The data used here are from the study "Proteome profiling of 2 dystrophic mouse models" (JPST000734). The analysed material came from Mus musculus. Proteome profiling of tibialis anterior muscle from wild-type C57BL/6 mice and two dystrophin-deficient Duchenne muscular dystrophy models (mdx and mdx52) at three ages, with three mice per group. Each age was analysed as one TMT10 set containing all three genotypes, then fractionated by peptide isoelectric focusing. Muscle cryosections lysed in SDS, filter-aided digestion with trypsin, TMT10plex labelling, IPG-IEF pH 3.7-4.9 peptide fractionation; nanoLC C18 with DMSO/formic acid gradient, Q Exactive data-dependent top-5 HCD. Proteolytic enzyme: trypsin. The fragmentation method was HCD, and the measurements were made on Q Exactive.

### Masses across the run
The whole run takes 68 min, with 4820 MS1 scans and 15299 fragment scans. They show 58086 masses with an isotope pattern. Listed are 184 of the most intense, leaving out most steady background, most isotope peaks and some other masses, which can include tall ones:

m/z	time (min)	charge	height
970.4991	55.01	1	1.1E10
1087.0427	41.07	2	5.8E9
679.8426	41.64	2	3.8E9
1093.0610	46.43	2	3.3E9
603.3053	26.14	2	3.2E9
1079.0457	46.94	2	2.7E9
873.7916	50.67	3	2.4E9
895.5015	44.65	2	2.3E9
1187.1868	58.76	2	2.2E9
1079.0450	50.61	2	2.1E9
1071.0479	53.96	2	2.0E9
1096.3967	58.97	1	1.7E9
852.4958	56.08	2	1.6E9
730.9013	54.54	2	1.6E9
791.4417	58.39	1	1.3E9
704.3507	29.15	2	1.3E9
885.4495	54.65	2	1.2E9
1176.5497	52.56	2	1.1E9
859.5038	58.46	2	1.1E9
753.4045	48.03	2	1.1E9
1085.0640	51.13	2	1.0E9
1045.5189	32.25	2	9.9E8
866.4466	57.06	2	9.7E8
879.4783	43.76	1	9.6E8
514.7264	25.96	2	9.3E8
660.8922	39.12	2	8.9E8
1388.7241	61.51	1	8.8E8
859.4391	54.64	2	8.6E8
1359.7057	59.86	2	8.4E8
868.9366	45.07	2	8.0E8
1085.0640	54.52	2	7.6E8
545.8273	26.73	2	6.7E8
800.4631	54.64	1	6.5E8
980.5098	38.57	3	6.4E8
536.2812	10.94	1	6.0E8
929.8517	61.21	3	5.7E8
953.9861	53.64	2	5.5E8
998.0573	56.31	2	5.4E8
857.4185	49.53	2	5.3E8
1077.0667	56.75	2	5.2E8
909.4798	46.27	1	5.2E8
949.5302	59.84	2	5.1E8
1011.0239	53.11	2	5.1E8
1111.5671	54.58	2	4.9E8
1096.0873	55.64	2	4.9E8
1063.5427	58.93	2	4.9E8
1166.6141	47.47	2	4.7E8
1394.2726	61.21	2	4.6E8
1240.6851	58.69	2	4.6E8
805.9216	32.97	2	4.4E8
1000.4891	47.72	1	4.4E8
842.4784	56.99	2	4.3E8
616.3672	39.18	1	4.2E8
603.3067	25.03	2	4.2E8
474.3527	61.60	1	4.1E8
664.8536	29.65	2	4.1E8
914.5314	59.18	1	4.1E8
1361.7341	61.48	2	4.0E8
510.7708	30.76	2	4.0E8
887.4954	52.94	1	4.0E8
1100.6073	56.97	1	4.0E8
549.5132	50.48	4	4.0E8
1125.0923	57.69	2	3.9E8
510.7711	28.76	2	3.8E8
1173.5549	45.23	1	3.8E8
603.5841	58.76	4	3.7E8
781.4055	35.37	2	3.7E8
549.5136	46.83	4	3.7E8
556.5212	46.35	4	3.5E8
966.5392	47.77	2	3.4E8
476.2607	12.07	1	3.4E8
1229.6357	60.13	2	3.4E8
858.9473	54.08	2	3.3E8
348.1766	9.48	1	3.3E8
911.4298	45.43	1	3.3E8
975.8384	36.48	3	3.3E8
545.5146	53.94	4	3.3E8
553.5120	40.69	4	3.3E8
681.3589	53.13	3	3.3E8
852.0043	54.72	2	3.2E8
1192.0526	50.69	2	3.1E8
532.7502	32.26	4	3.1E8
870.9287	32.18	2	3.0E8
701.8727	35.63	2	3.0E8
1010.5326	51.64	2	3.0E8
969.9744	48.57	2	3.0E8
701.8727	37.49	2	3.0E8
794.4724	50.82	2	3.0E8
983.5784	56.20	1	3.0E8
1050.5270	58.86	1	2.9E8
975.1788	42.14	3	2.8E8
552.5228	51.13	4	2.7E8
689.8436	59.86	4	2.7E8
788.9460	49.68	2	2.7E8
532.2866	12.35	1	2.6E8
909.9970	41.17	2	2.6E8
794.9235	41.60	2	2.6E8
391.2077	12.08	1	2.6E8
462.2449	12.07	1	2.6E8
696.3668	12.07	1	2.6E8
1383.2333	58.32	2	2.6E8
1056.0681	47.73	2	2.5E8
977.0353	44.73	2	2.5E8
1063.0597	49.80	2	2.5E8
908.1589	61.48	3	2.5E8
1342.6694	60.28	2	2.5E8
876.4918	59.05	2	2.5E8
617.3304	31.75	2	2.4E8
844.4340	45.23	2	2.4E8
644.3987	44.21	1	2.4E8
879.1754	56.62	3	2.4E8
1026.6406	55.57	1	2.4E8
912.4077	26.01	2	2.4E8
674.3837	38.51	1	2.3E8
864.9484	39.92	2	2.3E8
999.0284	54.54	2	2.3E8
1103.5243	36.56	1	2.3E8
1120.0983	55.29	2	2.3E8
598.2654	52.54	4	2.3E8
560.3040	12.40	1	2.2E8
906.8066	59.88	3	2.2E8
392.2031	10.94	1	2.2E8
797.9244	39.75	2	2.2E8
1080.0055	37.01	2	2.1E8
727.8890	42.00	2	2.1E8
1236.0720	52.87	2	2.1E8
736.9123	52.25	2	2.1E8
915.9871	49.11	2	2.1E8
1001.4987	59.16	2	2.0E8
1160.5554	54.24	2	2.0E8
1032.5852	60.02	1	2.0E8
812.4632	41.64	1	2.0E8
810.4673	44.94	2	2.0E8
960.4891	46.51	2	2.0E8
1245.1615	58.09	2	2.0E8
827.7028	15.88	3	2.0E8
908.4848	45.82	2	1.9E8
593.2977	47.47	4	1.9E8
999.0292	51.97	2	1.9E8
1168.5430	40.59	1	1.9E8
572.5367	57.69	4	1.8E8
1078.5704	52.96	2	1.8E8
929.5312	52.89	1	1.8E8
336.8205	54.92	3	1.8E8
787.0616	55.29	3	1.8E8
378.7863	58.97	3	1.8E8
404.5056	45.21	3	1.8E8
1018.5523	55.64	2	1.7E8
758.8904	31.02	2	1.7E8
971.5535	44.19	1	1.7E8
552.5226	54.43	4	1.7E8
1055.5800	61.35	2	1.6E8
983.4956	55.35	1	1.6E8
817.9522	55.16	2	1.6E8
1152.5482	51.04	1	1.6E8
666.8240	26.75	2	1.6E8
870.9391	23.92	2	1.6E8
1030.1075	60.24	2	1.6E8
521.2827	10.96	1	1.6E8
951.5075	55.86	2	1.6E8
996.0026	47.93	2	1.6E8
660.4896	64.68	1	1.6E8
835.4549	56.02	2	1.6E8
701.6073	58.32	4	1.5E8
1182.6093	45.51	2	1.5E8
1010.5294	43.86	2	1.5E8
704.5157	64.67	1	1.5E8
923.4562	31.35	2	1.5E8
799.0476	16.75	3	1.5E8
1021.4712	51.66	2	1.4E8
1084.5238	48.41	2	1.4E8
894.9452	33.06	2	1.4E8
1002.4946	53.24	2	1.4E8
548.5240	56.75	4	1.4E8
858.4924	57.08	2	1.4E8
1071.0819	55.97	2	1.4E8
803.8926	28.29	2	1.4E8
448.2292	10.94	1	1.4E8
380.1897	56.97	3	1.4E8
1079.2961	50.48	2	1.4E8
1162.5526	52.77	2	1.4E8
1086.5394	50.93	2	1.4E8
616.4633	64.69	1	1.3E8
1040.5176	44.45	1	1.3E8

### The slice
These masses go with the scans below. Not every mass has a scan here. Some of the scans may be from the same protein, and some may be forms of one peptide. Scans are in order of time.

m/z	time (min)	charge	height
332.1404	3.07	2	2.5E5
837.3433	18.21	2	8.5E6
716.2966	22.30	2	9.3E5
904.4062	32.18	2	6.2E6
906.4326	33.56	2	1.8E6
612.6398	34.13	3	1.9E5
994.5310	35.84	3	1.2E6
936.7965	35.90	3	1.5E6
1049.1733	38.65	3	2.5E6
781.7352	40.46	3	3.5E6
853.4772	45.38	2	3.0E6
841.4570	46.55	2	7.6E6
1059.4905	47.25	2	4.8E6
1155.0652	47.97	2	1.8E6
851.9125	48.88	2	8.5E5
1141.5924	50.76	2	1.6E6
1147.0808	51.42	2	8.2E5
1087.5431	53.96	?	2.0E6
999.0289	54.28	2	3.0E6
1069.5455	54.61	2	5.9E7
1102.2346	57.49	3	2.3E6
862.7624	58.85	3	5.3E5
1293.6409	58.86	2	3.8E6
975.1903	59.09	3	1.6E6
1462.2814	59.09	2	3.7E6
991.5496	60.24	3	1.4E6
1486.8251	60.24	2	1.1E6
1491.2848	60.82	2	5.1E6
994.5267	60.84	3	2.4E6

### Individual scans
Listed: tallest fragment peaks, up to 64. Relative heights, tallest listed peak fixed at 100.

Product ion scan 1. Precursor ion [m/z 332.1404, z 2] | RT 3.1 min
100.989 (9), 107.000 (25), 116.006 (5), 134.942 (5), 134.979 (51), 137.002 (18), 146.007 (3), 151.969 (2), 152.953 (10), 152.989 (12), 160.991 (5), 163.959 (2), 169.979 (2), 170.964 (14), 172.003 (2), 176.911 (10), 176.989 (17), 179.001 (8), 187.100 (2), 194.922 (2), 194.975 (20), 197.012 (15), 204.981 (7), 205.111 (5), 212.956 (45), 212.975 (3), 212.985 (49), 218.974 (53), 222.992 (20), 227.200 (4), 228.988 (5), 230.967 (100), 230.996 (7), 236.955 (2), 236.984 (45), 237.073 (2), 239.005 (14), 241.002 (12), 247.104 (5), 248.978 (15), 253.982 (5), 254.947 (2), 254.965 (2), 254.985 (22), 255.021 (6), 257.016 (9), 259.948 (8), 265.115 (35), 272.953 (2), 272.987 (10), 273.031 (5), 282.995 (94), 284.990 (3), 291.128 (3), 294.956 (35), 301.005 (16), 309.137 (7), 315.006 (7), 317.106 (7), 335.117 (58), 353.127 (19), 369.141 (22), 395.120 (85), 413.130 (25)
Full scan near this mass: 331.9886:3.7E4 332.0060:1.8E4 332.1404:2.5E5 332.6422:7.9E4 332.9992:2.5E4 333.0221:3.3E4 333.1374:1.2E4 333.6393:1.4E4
Top hit: no peptide assigned

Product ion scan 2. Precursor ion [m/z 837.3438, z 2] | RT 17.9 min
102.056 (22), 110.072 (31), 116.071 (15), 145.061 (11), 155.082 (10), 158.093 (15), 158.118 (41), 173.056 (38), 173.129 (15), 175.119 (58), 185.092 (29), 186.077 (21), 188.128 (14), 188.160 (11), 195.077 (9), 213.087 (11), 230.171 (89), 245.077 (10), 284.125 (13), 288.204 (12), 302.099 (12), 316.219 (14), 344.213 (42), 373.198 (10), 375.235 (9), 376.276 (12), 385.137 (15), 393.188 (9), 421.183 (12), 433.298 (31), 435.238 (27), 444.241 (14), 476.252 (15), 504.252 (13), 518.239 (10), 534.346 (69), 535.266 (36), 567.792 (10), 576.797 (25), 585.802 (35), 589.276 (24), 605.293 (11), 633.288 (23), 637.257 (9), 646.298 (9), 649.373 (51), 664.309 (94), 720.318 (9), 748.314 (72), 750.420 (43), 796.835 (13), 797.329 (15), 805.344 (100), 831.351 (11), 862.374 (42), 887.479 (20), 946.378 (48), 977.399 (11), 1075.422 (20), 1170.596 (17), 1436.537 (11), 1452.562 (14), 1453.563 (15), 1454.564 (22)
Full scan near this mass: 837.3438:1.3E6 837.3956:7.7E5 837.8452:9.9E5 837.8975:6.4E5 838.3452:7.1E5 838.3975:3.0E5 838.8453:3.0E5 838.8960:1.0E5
Top hit: (+229.16)-NC(+57.02)EDM(+15.99)DEC(+57.02)SIR
Probability correct: 99%
Other contenders: none close
Fragment assignments: {"102.056": "immonium E", "158.093": "y1-NH3", "175.119": "y1", "230.171": "tag ion", "288.204": "y2", "316.219": "a1", "344.213": "b1", "375.235": "y3", "476.252": "a2", "518.239": "y4-NH3", "535.266": "y4", "605.293": "a3", "633.288": "b3", "646.298": "y5-H2O", "664.309": "y5", "720.318": "a4", "748.314": "b4", "805.344": "precursor-CH4SO^2+", "831.351": "b5-CH4SO", "862.374": "y7-CH4SO", "946.378": "b6-CH4SO", "977.399": "y8-CH4SO", "1075.422": "b7-CH4SO"}

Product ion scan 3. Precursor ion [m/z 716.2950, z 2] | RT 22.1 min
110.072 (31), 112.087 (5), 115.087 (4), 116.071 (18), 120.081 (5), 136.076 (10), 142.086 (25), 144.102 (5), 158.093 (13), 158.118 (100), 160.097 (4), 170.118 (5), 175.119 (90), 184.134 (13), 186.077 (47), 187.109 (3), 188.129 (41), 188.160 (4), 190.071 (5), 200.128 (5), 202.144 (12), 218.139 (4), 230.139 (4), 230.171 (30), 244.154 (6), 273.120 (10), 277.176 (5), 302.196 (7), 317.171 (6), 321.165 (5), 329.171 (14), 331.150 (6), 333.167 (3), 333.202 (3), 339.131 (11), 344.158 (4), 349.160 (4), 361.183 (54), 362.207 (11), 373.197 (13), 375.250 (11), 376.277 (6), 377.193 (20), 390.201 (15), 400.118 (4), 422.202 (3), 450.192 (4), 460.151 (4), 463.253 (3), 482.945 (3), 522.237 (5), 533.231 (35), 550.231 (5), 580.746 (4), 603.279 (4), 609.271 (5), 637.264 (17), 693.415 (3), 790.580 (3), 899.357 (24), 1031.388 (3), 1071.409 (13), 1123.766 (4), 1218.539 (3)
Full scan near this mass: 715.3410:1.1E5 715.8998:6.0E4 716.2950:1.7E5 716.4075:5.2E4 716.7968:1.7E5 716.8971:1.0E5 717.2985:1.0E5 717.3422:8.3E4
Top hit: (+229.16)-C(+57.02)C(+57.02)SFDGDADR
Probability correct: 99%
Other contenders: none close
Fragment assignments: {"112.087": "immonium R-NH3", "120.081": "immonium F", "158.093": "y1-NH3", "175.119": "y1", "230.171": "tag ion", "273.120": "y2-NH3", "344.158": "y3-NH3", "361.183": "y3", "362.207": "a1", "390.201": "b1", "522.237": "a2", "533.231": "y5", "550.231": "b2", "609.271": "a3", "637.264": "b3", "899.357": "b5", "1071.409": "b7"}

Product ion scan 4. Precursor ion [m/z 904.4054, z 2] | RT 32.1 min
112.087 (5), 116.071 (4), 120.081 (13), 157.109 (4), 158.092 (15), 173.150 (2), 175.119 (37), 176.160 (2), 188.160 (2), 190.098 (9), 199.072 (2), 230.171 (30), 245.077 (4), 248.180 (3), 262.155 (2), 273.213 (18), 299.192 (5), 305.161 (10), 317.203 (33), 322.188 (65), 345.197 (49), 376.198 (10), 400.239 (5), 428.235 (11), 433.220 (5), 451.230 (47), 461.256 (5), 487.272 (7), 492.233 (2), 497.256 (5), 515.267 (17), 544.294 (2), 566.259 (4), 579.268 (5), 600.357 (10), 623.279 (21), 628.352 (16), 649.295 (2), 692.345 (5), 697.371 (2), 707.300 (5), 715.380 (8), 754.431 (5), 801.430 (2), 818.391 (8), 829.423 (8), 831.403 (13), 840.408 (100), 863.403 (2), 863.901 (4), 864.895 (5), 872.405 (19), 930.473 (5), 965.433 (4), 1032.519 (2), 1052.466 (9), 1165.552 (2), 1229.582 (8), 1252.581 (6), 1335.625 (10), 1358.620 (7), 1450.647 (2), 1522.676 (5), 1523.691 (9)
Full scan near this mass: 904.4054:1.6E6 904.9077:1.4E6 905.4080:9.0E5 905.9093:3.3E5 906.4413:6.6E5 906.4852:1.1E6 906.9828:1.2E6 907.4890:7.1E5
Top hit: (+229.16)-DM(+15.99)SISNTTM(+15.99)DEFR
Probability correct: 99%
Other contenders: none close
Fragment assignments: {"112.087": "immonium R-NH3", "120.081": "immonium F", "157.109": "y1-H2O", "158.092": "y1-NH3", "175.119": "y1", "230.171": "tag ion", "305.161": "y2-NH3", "317.203": "a1", "322.188": "y2", "345.197": "b1", "428.235": "b2-CH4SO", "433.220": "y3-H2O", "451.230": "y3", "492.233": "b2", "515.267": "b3-CH4SO", "566.259": "y4", "579.268": "b3", "628.352": "b4-CH4SO", "649.295": "y5-CH4SO", "692.345": "b4", "715.380": "b5-CH4SO", "829.423": "b6-CH4SO", "872.405": "precursor-CH4SO^2+", "930.473": "b7-CH4SO", "965.433": "y8-CH4SO", "1052.466": "y9-CH4SO", "1165.552": "y10-CH4SO", "1252.581": "y11-CH4SO"}

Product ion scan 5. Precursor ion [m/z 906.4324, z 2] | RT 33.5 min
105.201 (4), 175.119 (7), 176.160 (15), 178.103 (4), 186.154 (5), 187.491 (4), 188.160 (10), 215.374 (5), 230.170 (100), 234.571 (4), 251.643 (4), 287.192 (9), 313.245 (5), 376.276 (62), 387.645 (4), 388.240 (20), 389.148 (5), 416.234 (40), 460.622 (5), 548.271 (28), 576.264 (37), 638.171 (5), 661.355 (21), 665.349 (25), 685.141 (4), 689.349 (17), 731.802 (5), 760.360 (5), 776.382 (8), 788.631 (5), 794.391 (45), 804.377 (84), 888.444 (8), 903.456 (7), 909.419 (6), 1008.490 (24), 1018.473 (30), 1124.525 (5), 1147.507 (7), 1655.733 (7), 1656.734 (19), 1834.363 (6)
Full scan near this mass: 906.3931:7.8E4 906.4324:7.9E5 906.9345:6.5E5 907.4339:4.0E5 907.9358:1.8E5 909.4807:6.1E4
Top hit: (+229.16)-GEC(+57.02)IDVDEC(+57.02)EK(+229.16)
Probability correct: 99%
Other contenders: none close
Fragment assignments: {"230.170": "tag ion", "287.192": "b1", "376.276": "y1", "388.240": "a2", "389.148": "internal C(+57.02)ID", "416.234": "b2", "548.271": "a3", "576.264": "b3", "661.355": "a4", "665.349": "y3", "689.349": "b4", "776.382": "y4-H2O", "794.391": "y4", "804.377": "b5", "909.419": "y5", "1008.490": "y6", "1018.473": "b7", "1147.507": "b8"}

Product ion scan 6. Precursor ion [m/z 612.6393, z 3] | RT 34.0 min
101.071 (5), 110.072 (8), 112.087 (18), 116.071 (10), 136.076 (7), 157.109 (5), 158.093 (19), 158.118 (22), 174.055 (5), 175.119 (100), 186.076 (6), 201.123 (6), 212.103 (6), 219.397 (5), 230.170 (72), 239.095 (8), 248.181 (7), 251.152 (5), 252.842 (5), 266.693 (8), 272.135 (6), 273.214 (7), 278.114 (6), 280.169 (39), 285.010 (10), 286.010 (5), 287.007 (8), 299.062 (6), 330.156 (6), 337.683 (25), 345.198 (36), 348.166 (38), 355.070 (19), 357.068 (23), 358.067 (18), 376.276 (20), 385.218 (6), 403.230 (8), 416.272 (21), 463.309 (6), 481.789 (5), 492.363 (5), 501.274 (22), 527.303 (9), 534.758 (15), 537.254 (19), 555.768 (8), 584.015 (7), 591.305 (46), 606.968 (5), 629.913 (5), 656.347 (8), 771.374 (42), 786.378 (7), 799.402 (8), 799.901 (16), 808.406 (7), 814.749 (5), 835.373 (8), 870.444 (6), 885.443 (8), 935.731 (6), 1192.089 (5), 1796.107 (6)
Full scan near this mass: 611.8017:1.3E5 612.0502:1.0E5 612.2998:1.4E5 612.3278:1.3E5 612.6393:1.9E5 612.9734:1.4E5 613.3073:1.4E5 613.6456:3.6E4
Top hit: (+229.16)-DVM(+15.99)EDVVEDRLDR
Probability correct: 99%
Other contenders: none close
Fragment assignments: {"112.087": "immonium R-NH3", "157.109": "y1-H2O", "158.093": "y1-NH3", "175.119": "y1", "230.170": "tag ion", "272.135": "y2-H2O", "280.169": "y4^2+", "337.683": "y5^2+", "345.198": "b1", "385.218": "y3-H2O", "403.230": "y3", "416.272": "a2", "501.274": "y8^2+", "527.303": "b3-CH4SO", "591.305": "b3", "606.968": "precursor-NH3^3+", "656.347": "y5-H2O", "771.374": "b5-CH4SO", "786.378": "y6-NH3", "835.373": "b5", "870.444": "b6-CH4SO", "885.443": "y7-NH3"}

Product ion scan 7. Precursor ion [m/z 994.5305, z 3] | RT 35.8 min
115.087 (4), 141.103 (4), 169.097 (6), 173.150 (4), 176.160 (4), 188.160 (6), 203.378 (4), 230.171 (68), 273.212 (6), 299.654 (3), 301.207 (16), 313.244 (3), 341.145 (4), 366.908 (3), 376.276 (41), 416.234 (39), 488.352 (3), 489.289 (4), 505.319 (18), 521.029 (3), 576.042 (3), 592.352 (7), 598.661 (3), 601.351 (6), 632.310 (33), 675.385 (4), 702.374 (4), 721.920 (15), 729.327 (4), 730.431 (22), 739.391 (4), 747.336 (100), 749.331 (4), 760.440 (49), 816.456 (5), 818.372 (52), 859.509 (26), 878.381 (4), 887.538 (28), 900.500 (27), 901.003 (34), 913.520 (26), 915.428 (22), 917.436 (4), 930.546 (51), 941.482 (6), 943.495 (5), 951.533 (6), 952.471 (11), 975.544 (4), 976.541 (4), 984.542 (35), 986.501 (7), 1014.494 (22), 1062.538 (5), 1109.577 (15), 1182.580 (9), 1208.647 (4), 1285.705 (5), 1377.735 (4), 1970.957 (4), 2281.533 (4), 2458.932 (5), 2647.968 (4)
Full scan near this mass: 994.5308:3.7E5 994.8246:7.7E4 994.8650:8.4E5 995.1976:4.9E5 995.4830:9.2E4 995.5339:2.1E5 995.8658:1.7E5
Top hit: (+229.16)-ADTDDAPVPAPAGDQK(+229.16)DVPASEK(+229.16)
Probability correct: 99%
Other contenders: none close
Fragment assignments: {"141.103": "internal AP-CO", "169.097": "internal AP", "230.171": "tag ion", "273.212": "a1", "301.207": "b1", "341.145": "internal PAGD", "376.276": "y1", "416.234": "b2", "489.289": "a3", "505.319": "y2", "592.352": "y3", "601.351": "internal DQK(+229.16)", "632.310": "b4", "721.920": "y9-NH3^2+", "729.327": "b5-H2O", "730.431": "y9^2+", "747.336": "b5", "760.440": "y5", "816.456": "y11^2+", "818.372": "b6", "859.509": "y6", "900.500": "y13^2+", "901.003": "y13^2+ 13C", "915.428": "b7", "975.544": "y15-H2O^2+", "984.542": "y15^2+", "986.501": "a8", "1014.494": "b8", "1182.580": "b10"}

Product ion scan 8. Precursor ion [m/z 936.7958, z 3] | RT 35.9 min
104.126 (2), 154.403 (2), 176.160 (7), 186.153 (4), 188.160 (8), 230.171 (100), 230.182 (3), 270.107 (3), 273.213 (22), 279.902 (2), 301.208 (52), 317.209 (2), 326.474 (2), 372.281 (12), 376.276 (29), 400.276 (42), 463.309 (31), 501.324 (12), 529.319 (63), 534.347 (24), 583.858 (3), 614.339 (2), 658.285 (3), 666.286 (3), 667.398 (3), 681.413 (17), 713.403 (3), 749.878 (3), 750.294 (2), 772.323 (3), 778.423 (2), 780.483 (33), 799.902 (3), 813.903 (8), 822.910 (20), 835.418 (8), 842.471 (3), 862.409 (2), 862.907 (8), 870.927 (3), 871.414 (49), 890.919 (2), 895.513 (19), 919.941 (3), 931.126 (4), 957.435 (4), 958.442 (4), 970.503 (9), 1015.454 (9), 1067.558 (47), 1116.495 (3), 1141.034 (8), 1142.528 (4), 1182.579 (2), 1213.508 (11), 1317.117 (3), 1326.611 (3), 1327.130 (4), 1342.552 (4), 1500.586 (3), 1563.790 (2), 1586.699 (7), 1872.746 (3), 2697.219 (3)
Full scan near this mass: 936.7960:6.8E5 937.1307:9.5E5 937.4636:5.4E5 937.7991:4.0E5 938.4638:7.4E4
Top hit: (+229.16)-AVEPSQENGAREEN(+0.98)GDDVFASK(+229.16)
Probability correct: 99%
Other contenders: none close
Fragment assignments: {"230.171": "tag ion", "273.213": "a1", "301.208": "b1", "372.281": "a2", "376.276": "y1", "400.276": "b2", "463.309": "y2", "501.324": "a3", "529.319": "b3", "534.347": "y3", "681.413": "y4", "713.403": "b5", "780.483": "y5", "813.903": "b13^2+", "862.409": "b14-H2O^2+", "871.414": "b14^2+", "890.919": "b15-H2O^2+", "895.513": "y6", "919.941": "y15^2+", "931.126": "precursor-NH3^3+", "957.435": "b16^2+", "970.503": "b7", "1067.558": "y8", "1182.579": "y9"}

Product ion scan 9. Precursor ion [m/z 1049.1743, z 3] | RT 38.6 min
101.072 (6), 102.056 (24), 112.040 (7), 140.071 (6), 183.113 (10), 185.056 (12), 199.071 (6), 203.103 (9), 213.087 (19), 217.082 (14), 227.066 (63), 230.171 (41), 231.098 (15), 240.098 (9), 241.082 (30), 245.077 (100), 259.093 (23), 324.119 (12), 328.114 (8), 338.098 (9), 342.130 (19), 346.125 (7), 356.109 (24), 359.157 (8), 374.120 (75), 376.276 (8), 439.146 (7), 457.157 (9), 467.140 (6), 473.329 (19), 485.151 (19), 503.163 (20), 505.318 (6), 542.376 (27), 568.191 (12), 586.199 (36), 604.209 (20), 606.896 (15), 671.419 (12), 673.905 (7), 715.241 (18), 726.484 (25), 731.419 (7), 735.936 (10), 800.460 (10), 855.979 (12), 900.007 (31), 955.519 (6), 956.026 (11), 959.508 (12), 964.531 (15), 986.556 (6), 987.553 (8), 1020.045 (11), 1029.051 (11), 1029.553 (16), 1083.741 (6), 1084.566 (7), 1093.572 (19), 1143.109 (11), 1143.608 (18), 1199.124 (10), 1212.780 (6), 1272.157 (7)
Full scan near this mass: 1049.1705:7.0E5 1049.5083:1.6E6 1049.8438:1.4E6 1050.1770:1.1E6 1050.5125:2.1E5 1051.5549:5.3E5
Top hit: (+42.01)-SDEETEQVEEEAQEEEEK(+229.16)PRPK(+229.16)
Probability correct: 99%
Other contenders: none close
Fragment assignments: {"101.072": "immonium Q", "102.056": "a1", "203.103": "internal ET-CO", "213.087": "internal ET-H2O", "217.082": "a2", "227.066": "b2-H2O", "230.171": "tag ion", "231.098": "internal ET", "241.082": "internal EE-H2O", "245.077": "b2", "259.093": "internal EE", "346.125": "a3", "356.109": "b3-H2O", "359.157": "internal TEQ", "374.120": "b3", "376.276": "y1", "473.329": "y2", "485.151": "b4-H2O", "503.163": "b4", "542.376": "y5^2+", "586.199": "b5-H2O", "604.209": "b5", "606.896": "y6^2+", "671.419": "y7^2+", "715.241": "b6-H2O", "726.484": "y4", "735.936": "y8^2+", "800.460": "y9^2+", "855.979": "y10-NH3^2+", "900.007": "y11^2+", "955.519": "y12-H2O^2+", "956.026": "y12-H2O^2+ 13C", "964.531": "y12^2+", "1020.045": "y13-H2O^2+", "1029.051": "y13^2+", "1029.553": "y13^2+ 13C", "1083.741": "y5", "1084.566": "y14-H2O^2+", "1093.572": "y14^2+", "1143.109": "y15^2+", "1143.608": "y15^2+ 13C", "1212.780": "y6"}

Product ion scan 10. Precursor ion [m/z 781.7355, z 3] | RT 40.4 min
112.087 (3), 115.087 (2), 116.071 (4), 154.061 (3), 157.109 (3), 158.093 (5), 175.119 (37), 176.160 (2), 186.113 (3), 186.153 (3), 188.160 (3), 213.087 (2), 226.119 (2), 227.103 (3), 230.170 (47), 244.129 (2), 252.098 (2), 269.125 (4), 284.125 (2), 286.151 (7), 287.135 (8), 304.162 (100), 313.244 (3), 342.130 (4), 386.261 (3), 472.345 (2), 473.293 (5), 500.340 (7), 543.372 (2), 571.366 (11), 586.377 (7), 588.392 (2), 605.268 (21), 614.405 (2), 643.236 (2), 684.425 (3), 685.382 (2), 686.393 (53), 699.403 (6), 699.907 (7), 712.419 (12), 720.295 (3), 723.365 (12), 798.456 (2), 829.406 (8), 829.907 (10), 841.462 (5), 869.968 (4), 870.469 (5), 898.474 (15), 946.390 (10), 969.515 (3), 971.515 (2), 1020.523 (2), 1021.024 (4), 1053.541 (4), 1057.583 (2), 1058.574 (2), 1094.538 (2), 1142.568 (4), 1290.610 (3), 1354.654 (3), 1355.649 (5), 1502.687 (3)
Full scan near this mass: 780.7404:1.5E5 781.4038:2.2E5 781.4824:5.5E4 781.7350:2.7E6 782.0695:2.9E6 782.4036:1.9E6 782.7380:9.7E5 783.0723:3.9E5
Top hit: (+229.16)-IK(+100.02)DPDAAK(+229.16)PEDWDER
Probability correct: 90%
Other contenders: none close
Fragment assignments: {"112.087": "immonium R-NH3", "157.109": "y1-H2O", "158.093": "y1-NH3", "175.119": "y1", "213.087": "internal DP", "227.103": "internal PE", "230.170": "tag ion", "284.125": "internal PDA", "286.151": "y2-H2O", "287.135": "y2-NH3", "304.162": "y2", "342.130": "internal PED", "500.340": "internal AAK(+229.16)", "543.372": "a2", "571.366": "b2", "605.268": "y4", "643.236": "internal PEDWD", "686.393": "b3", "699.403": "b8^2+", "699.907": "b8^2+ 13C", "712.419": "internal PDAAK(+229.16)", "720.295": "y5", "723.365": "y10^2+", "829.406": "y12^2+", "829.907": "y12^2+ 13C", "869.968": "b11^2+", "870.469": "b11^2+ 13C", "898.474": "b5", "946.390": "y7", "969.515": "b6", "1020.523": "b13^2+", "1021.024": "b13^2+ 13C"}

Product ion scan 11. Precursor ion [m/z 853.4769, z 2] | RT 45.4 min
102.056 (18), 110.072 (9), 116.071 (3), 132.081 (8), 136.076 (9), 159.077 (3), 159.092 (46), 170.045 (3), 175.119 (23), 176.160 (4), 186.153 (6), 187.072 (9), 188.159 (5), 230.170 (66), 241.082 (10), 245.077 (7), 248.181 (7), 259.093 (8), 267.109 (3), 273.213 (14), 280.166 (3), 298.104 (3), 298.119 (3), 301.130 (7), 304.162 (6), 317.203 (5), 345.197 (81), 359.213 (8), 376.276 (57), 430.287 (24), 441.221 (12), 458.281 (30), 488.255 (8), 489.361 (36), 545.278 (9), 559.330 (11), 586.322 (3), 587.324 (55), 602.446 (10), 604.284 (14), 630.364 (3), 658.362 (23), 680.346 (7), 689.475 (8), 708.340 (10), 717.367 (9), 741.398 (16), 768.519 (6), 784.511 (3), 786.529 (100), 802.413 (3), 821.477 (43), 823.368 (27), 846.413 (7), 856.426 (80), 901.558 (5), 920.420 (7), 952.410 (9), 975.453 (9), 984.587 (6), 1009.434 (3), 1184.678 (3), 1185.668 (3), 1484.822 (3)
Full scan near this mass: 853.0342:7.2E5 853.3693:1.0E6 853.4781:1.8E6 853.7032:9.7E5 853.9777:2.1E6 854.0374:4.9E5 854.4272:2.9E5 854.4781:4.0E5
Top hit: (+229.16)-DIEAM(+15.99)DPSILK(+229.16)
Probability correct: 99%
Other contenders: none close
Fragment assignments: {"102.056": "immonium E", "230.170": "tag ion", "317.203": "a1", "345.197": "b1", "376.276": "y1", "430.287": "a2", "458.281": "b2", "489.361": "y2", "559.330": "a3", "587.324": "b3", "602.446": "y3", "630.364": "a4", "658.362": "b4", "689.475": "y4", "741.398": "b5-CH4SO", "768.519": "y5-H2O", "786.529": "y5", "821.477": "precursor-CH4SO^2+", "856.426": "b6-CH4SO", "901.558": "y6", "920.420": "b6", "984.587": "y7-CH4SO", "1184.678": "y9-CH4SO"}
Likely also present: (+229.16)-EEGYDEGEEEWEEIYHER (3+), giving y1 175.119, y2 304.162, y3 441.221, b2 488.255, b3 545.278, y4 604.284, b4 708.340, y5 717.367, b5 823.368, y6 846.413, b6 952.410, y7 975.453, b7 1009.434

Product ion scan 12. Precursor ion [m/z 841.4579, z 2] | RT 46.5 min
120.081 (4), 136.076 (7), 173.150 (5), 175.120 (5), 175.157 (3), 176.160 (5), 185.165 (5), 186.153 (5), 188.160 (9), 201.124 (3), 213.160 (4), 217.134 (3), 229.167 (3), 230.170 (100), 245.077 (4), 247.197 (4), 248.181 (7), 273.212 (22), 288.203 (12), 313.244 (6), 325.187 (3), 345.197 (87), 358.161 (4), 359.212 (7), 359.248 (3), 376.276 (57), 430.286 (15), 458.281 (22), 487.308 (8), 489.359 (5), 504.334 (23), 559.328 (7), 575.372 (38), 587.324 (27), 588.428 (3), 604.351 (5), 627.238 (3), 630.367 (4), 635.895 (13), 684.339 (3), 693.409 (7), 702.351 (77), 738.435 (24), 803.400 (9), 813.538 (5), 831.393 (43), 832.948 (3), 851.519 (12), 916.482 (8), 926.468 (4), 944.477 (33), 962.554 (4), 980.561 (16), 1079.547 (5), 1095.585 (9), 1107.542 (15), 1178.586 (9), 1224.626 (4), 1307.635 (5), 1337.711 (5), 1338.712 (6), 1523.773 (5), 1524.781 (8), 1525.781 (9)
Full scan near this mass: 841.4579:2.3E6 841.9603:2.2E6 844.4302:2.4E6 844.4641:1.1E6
Top hit: (+229.16)-DLEDELYAQK(+229.16)
Probability correct: 99%
Other contenders: none close
Fragment assignments: {"136.076": "immonium Y", "230.170": "tag ion", "245.077": "internal ED", "345.197": "b1", "358.161": "internal LED", "359.248": "y1-NH3", "376.276": "y1", "430.286": "a2", "458.281": "b2", "487.308": "y2-NH3", "504.334": "y2", "559.328": "a3", "575.372": "y3", "587.324": "b3", "684.339": "b4-H2O", "702.351": "b4", "738.435": "y4", "803.400": "a5", "831.393": "b5", "832.948": "precursor-NH3^2+", "851.519": "y5", "916.482": "a6", "926.468": "b6-H2O", "944.477": "b6", "962.554": "y6-H2O", "980.561": "y6", "1079.547": "a7", "1095.585": "y7", "1107.542": "b7", "1178.586": "b8", "1224.626": "y8", "1337.711": "y9", "1338.712": "y9 13C"}

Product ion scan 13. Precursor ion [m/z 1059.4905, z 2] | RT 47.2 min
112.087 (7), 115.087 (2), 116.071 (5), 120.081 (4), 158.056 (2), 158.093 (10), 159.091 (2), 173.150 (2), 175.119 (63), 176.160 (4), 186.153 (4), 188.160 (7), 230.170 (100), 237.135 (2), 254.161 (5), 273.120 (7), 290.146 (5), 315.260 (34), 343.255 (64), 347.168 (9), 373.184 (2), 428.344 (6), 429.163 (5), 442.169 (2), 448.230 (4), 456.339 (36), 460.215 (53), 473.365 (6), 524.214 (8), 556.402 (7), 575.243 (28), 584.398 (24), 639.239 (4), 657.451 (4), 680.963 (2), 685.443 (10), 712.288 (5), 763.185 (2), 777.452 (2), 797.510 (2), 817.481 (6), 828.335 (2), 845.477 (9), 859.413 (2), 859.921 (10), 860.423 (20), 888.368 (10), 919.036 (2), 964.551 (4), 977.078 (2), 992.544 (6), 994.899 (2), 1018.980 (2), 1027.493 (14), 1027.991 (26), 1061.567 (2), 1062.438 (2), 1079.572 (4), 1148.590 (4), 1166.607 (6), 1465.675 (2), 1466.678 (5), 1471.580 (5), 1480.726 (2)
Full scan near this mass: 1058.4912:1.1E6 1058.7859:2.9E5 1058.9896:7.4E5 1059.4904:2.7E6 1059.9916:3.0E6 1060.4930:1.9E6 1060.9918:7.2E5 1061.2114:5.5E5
Top hit: (+229.16)-LLQTC(+57.02)FSSPTDDSM(+15.99)DR
Probability correct: 99%
Other contenders: none close
Fragment assignments: {"112.087": "immonium R-NH3", "120.081": "immonium F", "158.093": "y1-NH3", "175.119": "y1", "230.170": "tag ion", "273.120": "y2-NH3", "290.146": "y2", "315.260": "a1", "343.255": "b1", "373.184": "y3-CH4SO", "428.344": "a2", "429.163": "internal PTDD", "456.339": "b2", "460.215": "y4-CH4SO", "524.214": "y4", "556.402": "a3", "575.243": "y5-CH4SO", "584.398": "b3", "639.239": "y5", "657.451": "a4", "685.443": "b4", "817.481": "a5", "845.477": "b5", "888.368": "y15^2+", "964.551": "a6", "992.544": "b6", "1027.493": "precursor-CH4SO^2+", "1027.991": "precursor-CH4SO^2+ 13C", "1061.567": "b7-H2O", "1062.438": "y10-CH4SO", "1079.572": "b7", "1148.590": "b8-H2O", "1166.607": "b8"}

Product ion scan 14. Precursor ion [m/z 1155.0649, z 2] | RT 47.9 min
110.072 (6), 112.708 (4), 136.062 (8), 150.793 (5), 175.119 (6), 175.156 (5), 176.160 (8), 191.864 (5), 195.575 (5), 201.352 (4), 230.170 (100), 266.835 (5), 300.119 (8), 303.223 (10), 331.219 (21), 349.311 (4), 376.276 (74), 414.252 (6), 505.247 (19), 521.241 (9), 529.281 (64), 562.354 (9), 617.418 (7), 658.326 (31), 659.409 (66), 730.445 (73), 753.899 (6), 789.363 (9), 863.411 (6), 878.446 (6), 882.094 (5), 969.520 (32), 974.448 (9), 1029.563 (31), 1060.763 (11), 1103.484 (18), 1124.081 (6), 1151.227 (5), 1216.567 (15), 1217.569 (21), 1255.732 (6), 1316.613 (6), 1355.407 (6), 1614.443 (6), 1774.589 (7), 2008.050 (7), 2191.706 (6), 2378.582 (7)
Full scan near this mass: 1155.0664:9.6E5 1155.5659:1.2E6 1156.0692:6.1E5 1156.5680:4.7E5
Top hit: (+229.16)-TMDEM(+15.99)GQEIPSDAPWK(+229.16)
Probability correct: 65%
Other contenders: (+229.16)-TM(+15.99)DEMGQEIPSDAPWK(+229.16) (25%)
The peaks do not settle the modification site.
Fragment assignments (top candidate): {"230.170": "tag ion", "300.119": "internal PSD", "303.223": "a1", "331.219": "b1", "376.276": "y1", "562.354": "y2", "659.409": "y3", "730.445": "y4", "789.363": "b5-CH4SO", "974.448": "b7-CH4SO", "1029.563": "y7", "1103.484": "b8-CH4SO", "1216.567": "b9-CH4SO", "1217.569": "b9-CH4SO 13C"}

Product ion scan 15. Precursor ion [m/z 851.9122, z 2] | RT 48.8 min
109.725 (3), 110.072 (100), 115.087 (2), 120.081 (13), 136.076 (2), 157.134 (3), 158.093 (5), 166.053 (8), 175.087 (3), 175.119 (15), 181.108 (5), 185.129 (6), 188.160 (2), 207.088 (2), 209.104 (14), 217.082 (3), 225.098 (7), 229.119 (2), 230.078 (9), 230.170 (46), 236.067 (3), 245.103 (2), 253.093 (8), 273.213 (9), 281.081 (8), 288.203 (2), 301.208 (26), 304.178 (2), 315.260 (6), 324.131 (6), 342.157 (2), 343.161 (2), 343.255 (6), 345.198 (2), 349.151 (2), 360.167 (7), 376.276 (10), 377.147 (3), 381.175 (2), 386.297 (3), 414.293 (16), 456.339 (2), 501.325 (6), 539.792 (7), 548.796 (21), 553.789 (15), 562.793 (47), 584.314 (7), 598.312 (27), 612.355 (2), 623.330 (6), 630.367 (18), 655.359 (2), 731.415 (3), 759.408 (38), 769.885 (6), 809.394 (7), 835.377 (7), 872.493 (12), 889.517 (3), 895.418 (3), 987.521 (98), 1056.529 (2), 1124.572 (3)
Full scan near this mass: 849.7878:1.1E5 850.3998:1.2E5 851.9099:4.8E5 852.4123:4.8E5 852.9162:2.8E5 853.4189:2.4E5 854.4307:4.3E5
Top hit: (+229.16)-AISEELDHALNDM(+15.99)
Probability correct: 99%
Other contenders: none close
Fragment assignments: {"110.072": "immonium H", "157.134": "internal AL-CO", "166.053": "y1", "181.108": "internal HA-CO", "185.129": "internal AL", "209.104": "internal HA", "217.082": "y2-CH4SO", "225.098": "internal DH-CO", "229.119": "internal LD", "230.078": "internal ND", "230.170": "tag ion", "253.093": "internal DH", "273.213": "a1", "281.081": "y2", "301.208": "b1", "324.131": "internal DHA", "343.161": "internal LND", "386.297": "a2", "414.293": "b2", "501.325": "b3", "553.789": "b8-H2O^2+", "562.793": "b8^2+", "598.312": "b9^2+", "612.355": "b4-H2O", "630.367": "b4", "731.415": "a5", "759.408": "b5", "872.493": "b6", "987.521": "b7", "1124.572": "b8"}

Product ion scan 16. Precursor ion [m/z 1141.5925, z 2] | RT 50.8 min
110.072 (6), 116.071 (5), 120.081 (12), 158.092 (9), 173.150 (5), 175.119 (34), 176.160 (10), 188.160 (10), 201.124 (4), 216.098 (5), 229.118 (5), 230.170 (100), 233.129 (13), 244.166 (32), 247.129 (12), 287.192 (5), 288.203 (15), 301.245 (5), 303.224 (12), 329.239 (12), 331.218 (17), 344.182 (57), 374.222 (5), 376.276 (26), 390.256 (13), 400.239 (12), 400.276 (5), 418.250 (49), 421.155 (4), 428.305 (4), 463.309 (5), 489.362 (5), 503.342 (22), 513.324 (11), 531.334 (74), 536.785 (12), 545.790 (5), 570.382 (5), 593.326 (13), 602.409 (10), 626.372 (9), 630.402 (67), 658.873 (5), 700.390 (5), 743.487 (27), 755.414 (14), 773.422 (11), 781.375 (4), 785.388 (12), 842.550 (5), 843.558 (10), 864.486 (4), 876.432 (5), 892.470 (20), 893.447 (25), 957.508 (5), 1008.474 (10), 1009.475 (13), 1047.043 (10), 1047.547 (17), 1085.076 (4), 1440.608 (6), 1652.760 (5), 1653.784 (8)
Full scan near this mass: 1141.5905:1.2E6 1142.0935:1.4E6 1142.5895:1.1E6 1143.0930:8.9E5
Top hit: (+229.16)-TSLVIVESTDDQSQVFER
Probability correct: 99%
Other contenders: none close
Fragment assignments: {"120.081": "immonium F", "158.092": "y1-NH3", "175.119": "y1", "201.124": "internal SL", "216.098": "internal QS", "229.118": "internal VE", "230.170": "tag ion", "303.224": "a1", "331.218": "b1", "390.256": "a2", "400.239": "b2-H2O", "418.250": "b2", "503.342": "a3", "513.324": "b3-H2O", "531.334": "b3", "602.409": "a4", "630.402": "b4", "743.487": "b5", "842.550": "b6", "876.432": "y15^2+", "893.447": "y7", "1008.474": "y8"}

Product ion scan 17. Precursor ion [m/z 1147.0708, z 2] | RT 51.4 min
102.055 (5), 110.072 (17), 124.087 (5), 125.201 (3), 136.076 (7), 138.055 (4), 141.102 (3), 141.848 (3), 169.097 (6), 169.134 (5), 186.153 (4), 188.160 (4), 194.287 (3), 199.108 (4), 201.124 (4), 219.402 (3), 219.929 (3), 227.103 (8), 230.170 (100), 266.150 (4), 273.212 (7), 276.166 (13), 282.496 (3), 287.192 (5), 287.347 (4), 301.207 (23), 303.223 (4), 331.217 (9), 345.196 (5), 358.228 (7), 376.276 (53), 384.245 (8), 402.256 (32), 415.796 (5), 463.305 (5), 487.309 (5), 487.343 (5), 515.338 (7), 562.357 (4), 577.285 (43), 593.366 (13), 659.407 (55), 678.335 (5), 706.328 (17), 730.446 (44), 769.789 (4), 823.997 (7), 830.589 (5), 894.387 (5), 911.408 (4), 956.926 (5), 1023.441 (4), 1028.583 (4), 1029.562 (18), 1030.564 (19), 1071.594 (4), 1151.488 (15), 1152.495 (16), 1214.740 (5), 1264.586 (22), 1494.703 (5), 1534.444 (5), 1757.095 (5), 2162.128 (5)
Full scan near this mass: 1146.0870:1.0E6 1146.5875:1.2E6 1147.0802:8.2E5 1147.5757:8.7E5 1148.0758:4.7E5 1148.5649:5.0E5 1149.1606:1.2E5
Top hit: (+229.16)-TMDEMGQEIPSDAPWK(+229.16)
Probability correct: 99%
Other contenders: none close
Fragment assignments: {"102.055": "immonium E", "230.170": "tag ion", "303.223": "a1", "331.217": "b1", "376.276": "y1", "562.357": "y2", "577.285": "b3", "659.407": "y3", "678.335": "a4", "706.328": "b4", "730.446": "y4", "894.387": "b6", "1029.562": "y7", "1030.564": "y7 13C", "1151.488": "b8", "1152.495": "b8 13C", "1264.586": "b9"}

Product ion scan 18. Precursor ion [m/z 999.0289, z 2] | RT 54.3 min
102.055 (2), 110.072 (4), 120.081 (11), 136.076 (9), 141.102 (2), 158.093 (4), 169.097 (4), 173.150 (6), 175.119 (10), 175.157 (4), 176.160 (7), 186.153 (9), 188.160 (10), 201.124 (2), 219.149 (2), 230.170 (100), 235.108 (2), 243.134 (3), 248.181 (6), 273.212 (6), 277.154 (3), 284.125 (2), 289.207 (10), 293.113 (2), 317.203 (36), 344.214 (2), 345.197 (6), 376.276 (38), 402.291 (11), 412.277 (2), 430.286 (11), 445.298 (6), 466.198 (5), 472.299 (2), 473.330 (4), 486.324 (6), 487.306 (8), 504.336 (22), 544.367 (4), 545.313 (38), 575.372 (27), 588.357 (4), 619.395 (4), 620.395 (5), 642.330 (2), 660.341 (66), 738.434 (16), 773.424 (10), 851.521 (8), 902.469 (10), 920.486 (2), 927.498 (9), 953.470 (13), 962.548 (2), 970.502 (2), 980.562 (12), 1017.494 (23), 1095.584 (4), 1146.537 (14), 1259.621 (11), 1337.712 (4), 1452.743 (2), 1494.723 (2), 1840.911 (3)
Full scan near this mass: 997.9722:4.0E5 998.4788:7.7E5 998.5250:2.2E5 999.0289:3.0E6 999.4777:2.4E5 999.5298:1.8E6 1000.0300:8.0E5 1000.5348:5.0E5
Compared with scan 12, this peptide measures about 315.14 Da heavier. The peaks in common include scan 12's y1, y2, y3, y4, y5, y6, y7 and y9. Shifted by that mass: scan 12's b1 to 660.341 (b4 here), b2 to 773.424 (b5 here), b3 to 902.469 (b6 here), b4 to 1017.494 (b7 here), b5 to 1146.537 (b8 here).
Top hit: (+229.16)-SIDDLEDELYAQK(+229.16)
Probability correct: 99%
Other contenders: none close
Fragment assignments: {"102.055": "immonium E", "136.076": "immonium Y", "230.170": "tag ion", "235.108": "internal YA", "243.134": "internal LE", "277.154": "internal LY", "289.207": "a1", "317.203": "b1", "376.276": "y1", "402.291": "a2", "412.277": "b2-H2O", "430.286": "b2", "486.324": "y2-H2O", "487.306": "y2-NH3", "504.336": "y2", "545.313": "b3", "575.372": "y3", "642.330": "b4-H2O", "660.341": "b4", "738.434": "y4", "773.424": "b5", "851.521": "y5", "902.469": "b6", "962.548": "y6-H2O", "980.562": "y6", "1017.494": "b7", "1095.584": "y7", "1146.537": "b8", "1259.621": "b9", "1337.712": "y9", "1452.743": "y10"}

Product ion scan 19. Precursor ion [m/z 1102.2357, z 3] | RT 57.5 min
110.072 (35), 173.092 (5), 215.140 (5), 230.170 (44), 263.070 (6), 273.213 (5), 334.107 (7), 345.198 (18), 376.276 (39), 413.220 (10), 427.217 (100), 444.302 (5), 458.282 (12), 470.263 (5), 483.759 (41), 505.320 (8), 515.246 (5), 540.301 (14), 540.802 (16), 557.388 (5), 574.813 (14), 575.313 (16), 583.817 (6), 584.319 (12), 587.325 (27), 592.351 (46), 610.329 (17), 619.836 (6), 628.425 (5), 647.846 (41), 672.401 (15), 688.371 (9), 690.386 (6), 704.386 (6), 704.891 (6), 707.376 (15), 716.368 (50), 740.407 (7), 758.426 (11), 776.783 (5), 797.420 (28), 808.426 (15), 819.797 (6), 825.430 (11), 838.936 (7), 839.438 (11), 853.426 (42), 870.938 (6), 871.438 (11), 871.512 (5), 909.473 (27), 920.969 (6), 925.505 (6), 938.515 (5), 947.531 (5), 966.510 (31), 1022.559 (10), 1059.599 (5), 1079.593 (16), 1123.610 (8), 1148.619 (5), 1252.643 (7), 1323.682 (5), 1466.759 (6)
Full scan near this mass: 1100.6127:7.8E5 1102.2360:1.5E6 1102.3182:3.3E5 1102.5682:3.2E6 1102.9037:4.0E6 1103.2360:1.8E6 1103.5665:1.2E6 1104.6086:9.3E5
Top hit: (+229.16)-DLEEHIISAGLADM(+15.99)VAAAETITTDSEK(+229.16)
Probability correct: 99%
Other contenders: none close
Fragment assignments: {"110.072": "immonium H", "215.140": "internal TI", "230.170": "tag ion", "263.070": "internal DM(+15.99)", "334.107": "internal ADM(+15.99)", "345.198": "b1", "376.276": "y1", "427.217": "b5^2+", "458.282": "b2", "483.759": "b6^2+", "505.320": "y2", "540.301": "b7^2+", "540.802": "b7^2+ 13C", "574.813": "b8-H2O^2+", "575.313": "b8-H2O^2+ 13C", "583.817": "b8^2+", "587.325": "b3", "592.351": "y3", "610.329": "b9-H2O^2+", "647.846": "b10^2+", "688.371": "a4", "704.386": "b11^2+", "704.891": "b11^2+ 13C", "707.376": "y4", "716.368": "b4", "797.420": "b13^2+", "808.426": "y5", "825.430": "a5", "853.426": "b5", "870.938": "b14^2+", "871.438": "b14^2+ 13C", "909.473": "y6", "938.515": "a6", "966.510": "b6", "1022.559": "y7", "1079.593": "b7", "1123.610": "y8", "1148.619": "b8-H2O", "1252.643": "y9", "1323.682": "y10"}

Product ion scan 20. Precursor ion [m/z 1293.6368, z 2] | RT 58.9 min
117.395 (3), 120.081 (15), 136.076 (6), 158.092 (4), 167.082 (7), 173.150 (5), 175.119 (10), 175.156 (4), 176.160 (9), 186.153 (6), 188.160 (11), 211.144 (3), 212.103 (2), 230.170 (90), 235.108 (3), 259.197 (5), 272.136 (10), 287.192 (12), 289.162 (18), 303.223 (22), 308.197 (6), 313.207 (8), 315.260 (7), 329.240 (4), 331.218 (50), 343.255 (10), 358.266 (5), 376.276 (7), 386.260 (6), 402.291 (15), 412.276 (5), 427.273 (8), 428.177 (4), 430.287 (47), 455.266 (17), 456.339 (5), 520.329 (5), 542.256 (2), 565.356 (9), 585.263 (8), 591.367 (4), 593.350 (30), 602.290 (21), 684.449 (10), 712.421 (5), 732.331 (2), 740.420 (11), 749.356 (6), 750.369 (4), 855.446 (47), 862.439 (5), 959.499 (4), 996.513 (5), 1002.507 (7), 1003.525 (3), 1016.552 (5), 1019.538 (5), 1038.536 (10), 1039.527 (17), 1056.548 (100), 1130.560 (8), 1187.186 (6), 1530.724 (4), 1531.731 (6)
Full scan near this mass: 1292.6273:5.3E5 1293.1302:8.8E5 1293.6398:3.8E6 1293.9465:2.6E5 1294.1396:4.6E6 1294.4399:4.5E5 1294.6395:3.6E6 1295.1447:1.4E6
Top hit: (+229.16)-TVYFDFQVGEDPPLFPSENR
Probability correct: 99%
Other contenders: none close
Fragment assignments: {"120.081": "immonium F", "136.076": "immonium Y", "158.092": "y1-NH3", "175.119": "y1", "211.144": "internal PL", "230.170": "tag ion", "272.136": "y2-NH3", "289.162": "y2", "303.223": "a1", "308.197": "internal PPL", "331.218": "b1", "402.291": "a2", "412.276": "b2-H2O", "428.177": "internal PSEN", "430.287": "b2", "455.266": "internal PPLF", "565.356": "a3", "585.263": "y5-NH3", "593.350": "b3", "602.290": "y5", "712.421": "a4", "732.331": "y6-NH3", "740.420": "b4", "749.356": "y6", "855.446": "b5", "862.439": "y7", "959.499": "y8", "1002.507": "b6", "1038.536": "y9-H2O", "1039.527": "y9-NH3", "1056.548": "y9", "1530.724": "b11", "1531.731": "b11 13C"}

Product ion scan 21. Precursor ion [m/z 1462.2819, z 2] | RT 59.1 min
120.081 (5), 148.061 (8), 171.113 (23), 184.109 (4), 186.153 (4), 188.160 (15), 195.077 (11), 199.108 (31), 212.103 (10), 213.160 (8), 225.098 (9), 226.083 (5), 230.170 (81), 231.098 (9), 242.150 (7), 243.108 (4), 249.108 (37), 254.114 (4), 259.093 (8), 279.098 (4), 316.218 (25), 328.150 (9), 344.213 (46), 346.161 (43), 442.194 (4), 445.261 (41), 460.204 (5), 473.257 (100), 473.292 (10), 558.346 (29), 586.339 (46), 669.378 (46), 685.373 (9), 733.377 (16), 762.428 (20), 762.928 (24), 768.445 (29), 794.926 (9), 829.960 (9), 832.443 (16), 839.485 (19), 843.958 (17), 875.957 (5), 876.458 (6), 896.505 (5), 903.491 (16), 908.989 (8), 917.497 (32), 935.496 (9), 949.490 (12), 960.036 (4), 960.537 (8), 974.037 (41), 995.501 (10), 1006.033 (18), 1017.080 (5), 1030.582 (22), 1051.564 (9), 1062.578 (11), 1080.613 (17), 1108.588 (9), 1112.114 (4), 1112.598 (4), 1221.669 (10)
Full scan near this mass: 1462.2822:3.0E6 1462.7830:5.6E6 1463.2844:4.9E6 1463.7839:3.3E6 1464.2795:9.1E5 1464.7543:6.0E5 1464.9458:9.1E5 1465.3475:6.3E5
Top hit: (+229.16)-NEIM(+15.99)VAPDK(+229.16)DYFLIVIQNPTE
Probability correct: 99%
Other contenders: none close
Fragment assignments: {"120.081": "immonium F", "148.061": "y1", "171.113": "internal VA", "184.109": "internal NP-CO", "199.108": "internal PT", "212.103": "internal NP", "213.160": "internal IV", "230.170": "tag ion", "231.098": "y2-H2O", "242.150": "internal IQ", "243.108": "internal QN", "249.108": "y2", "279.098": "internal DY", "316.218": "a1", "328.150": "y3-H2O", "344.213": "b1", "346.161": "y3", "442.194": "y4-H2O", "445.261": "a2", "460.204": "y4", "473.257": "b2", "473.292": "internal DK(+229.16)", "558.346": "a3", "586.339": "b3", "669.378": "b4-CH4SO", "685.373": "internal PDK(+229.16)D", "733.377": "b4", "768.445": "b5-CH4SO", "832.443": "b5", "839.485": "b6-CH4SO", "875.957": "b11^2+", "876.458": "b11^2+ 13C", "903.491": "b6", "949.490": "b12^2+", "995.501": "internal PDK(+229.16)DYF", "1006.033": "b13^2+", "1051.564": "b8-CH4SO", "1062.578": "b14^2+", "1112.114": "b15^2+"}

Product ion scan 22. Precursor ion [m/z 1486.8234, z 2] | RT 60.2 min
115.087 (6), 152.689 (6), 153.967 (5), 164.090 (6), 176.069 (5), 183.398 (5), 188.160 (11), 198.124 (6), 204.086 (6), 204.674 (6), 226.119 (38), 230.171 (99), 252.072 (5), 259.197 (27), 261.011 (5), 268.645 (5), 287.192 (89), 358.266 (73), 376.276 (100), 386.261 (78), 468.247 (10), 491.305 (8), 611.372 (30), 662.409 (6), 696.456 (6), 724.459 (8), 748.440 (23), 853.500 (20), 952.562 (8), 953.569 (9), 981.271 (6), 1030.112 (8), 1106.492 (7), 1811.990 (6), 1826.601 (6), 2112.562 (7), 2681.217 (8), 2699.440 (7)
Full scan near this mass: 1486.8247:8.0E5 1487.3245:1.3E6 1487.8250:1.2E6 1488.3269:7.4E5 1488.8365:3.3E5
Top hit: (+229.16)-GVPQIEVTFDIDANGILNVSAVDK(+229.16)
Probability correct: 90%
Other contenders: none close
Fragment assignments: {"198.124": "internal PQ-CO", "226.119": "internal PQ", "230.171": "tag ion", "259.197": "a1", "287.192": "b1", "358.266": "a2", "376.276": "y1", "386.261": "b2", "468.247": "internal PQIE", "491.305": "y2", "611.372": "b4", "724.459": "b5", "748.440": "y5", "853.500": "b6", "952.562": "b7", "953.569": "b7 13C"}

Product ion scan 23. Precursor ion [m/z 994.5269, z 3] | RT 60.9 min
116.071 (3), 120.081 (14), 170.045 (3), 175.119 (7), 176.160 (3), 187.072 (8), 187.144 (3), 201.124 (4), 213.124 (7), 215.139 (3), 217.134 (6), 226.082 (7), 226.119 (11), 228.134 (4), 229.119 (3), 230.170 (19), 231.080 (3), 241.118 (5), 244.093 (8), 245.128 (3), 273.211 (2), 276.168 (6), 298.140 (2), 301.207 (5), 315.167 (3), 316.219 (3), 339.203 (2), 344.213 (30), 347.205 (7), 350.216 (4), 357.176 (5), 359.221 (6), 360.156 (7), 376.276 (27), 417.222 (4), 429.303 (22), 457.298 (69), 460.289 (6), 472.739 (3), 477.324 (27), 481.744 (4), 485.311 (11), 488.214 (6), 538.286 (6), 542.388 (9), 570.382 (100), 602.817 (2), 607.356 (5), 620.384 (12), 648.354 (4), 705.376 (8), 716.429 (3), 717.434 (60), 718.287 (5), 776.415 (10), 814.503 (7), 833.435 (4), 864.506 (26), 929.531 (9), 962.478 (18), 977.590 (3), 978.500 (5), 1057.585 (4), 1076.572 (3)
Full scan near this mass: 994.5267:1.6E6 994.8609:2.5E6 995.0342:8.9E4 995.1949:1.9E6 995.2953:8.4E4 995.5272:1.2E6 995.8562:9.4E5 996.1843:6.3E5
Top hit: (+229.16)-NIIPFDQM(+15.99)TIDDLNEIFPE(+14.02)TK(+229.16)
Probability correct: 90%
Other contenders: none close
Fragment assignments: {"120.081": "immonium F", "187.144": "internal TI-CO", "201.124": "internal ID-CO", "213.124": "internal PE(+14.02)-CO", "215.139": "internal TI", "217.134": "internal PF-CO", "228.134": "internal LN", "229.119": "internal ID", "230.170": "tag ion", "241.118": "internal PE(+14.02)", "244.093": "internal DQ", "245.128": "internal PF", "316.219": "a1", "344.213": "b1", "350.216": "y4-H2O^2+", "357.176": "internal LNE", "359.221": "y4^2+", "360.156": "internal PFD", "376.276": "y1", "429.303": "a2", "457.298": "b2", "477.324": "y2", "488.214": "internal PFDQ", "542.388": "a3", "570.382": "b3", "620.384": "y3", "717.434": "y4", "814.503": "b5", "864.506": "y5", "929.531": "b6", "977.590": "y6", "1057.585": "b7"}

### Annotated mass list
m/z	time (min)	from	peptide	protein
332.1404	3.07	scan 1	unlabelled	-
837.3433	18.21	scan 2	(+229.16)-NC(+57.02)EDM(+15.99)DEC(+57.02)SIR	Fbn1
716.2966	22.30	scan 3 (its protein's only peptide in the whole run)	(+229.16)-C(+57.02)C(+57.02)SFDGDADR	Pgm3 (rests on one peptide)
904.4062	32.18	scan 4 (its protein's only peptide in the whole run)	(+229.16)-DM(+15.99)SISNTTM(+15.99)DEFR	Cul3 (rests on one peptide)
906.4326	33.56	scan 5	(+229.16)-GEC(+57.02)IDVDEC(+57.02)EK(+229.16)	Fbn1
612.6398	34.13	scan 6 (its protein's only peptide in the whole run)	(+229.16)-DVM(+15.99)EDVVEDRLDR	Stxbp2 (rests on one peptide)
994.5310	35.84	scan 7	(+229.16)-ADTDDAPVPAPAGDQK(+229.16)DVPASEK(+229.16)	Nucb1
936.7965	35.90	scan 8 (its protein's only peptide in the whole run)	(+229.16)-AVEPSQENGAREEN(+0.98)GDDVFASK(+229.16)	Rcsd1 (rests on one peptide)
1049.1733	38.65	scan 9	(+42.01)-SDEETEQVEEEAQEEEEK(+229.16)PRPK(+229.16)	a variant or close relative of Tnnt3
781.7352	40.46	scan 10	(+229.16)-IK(+100.02)DPDAAK(+229.16)PEDWDER	Calr
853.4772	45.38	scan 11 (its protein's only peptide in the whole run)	(+229.16)-DIEAM(+15.99)DPSILK(+229.16)	Nsf (rests on one peptide)
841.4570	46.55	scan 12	(+229.16)-DLEDELYAQK(+229.16)	Tpm1 (or a close relative)
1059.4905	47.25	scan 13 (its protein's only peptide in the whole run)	(+229.16)-LLQTC(+57.02)FSSPTDDSM(+15.99)DR	Hspbp1 (rests on one peptide)
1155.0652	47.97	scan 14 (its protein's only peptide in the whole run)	(+229.16)-TMDEM(+15.99)GQEIPSDAPWK(+229.16) (site uncertain)	Maob (rests on one peptide)
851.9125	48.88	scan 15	(+229.16)-AISEELDHALNDM(+15.99)	Tpm1
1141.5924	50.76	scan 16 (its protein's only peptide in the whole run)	(+229.16)-TSLVIVESTDDQSQVFER	Ank2 (rests on one peptide)
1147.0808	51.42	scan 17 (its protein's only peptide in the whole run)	(+229.16)-TMDEMGQEIPSDAPWK(+229.16)	Maob (rests on one peptide)
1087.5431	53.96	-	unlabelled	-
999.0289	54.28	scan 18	(+229.16)-SIDDLEDELYAQK(+229.16)	Tpm1
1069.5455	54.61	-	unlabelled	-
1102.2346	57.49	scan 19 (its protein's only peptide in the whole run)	(+229.16)-DLEEHIISAGLADM(+15.99)VAAAETITTDSEK(+229.16)	Cul5 (rests on one peptide)
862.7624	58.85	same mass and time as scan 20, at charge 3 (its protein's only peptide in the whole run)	(+229.16)-TVYFDFQVGEDPPLFPSENR	Tmed7 (rests on one peptide)
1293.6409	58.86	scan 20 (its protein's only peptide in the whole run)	(+229.16)-TVYFDFQVGEDPPLFPSENR	Tmed7 (rests on one peptide)
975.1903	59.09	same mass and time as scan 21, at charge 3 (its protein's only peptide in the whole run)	(+229.16)-NEIM(+15.99)VAPDK(+229.16)DYFLIVIQNPTE	Dynlrb1 (rests on one peptide)
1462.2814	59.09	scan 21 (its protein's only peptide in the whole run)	(+229.16)-NEIM(+15.99)VAPDK(+229.16)DYFLIVIQNPTE	Dynlrb1 (rests on one peptide)
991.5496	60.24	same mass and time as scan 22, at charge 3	(+229.16)-GVPQIEVTFDIDANGILNVSAVDK(+229.16)	Hspa8
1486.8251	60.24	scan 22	(+229.16)-GVPQIEVTFDIDANGILNVSAVDK(+229.16)	Hspa8
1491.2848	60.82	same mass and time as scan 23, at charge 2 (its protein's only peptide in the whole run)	(+229.16)-NIIPFDQM(+15.99)TIDDLNEIFPE(+14.02)TK(+229.16)	Atp5pd (rests on one peptide)
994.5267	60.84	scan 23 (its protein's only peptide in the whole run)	(+229.16)-NIIPFDQM(+15.99)TIDDLNEIFPE(+14.02)TK(+229.16)	Atp5pd (rests on one peptide)

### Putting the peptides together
- Scans 2 and 5: 2 peptides of Fibrillin-1 (Fbn1, Q61554). These scans cover residues 488-498 and 571-581 of its 2873 residues.
- Scans 12, 15 and 18: 3 peptides of Tropomyosin alpha-1 chain (Tpm1, P58771). These scans cover residues 252-264 and 269-281 of its 284 residues. 1 of the peptides could also come from a close relative.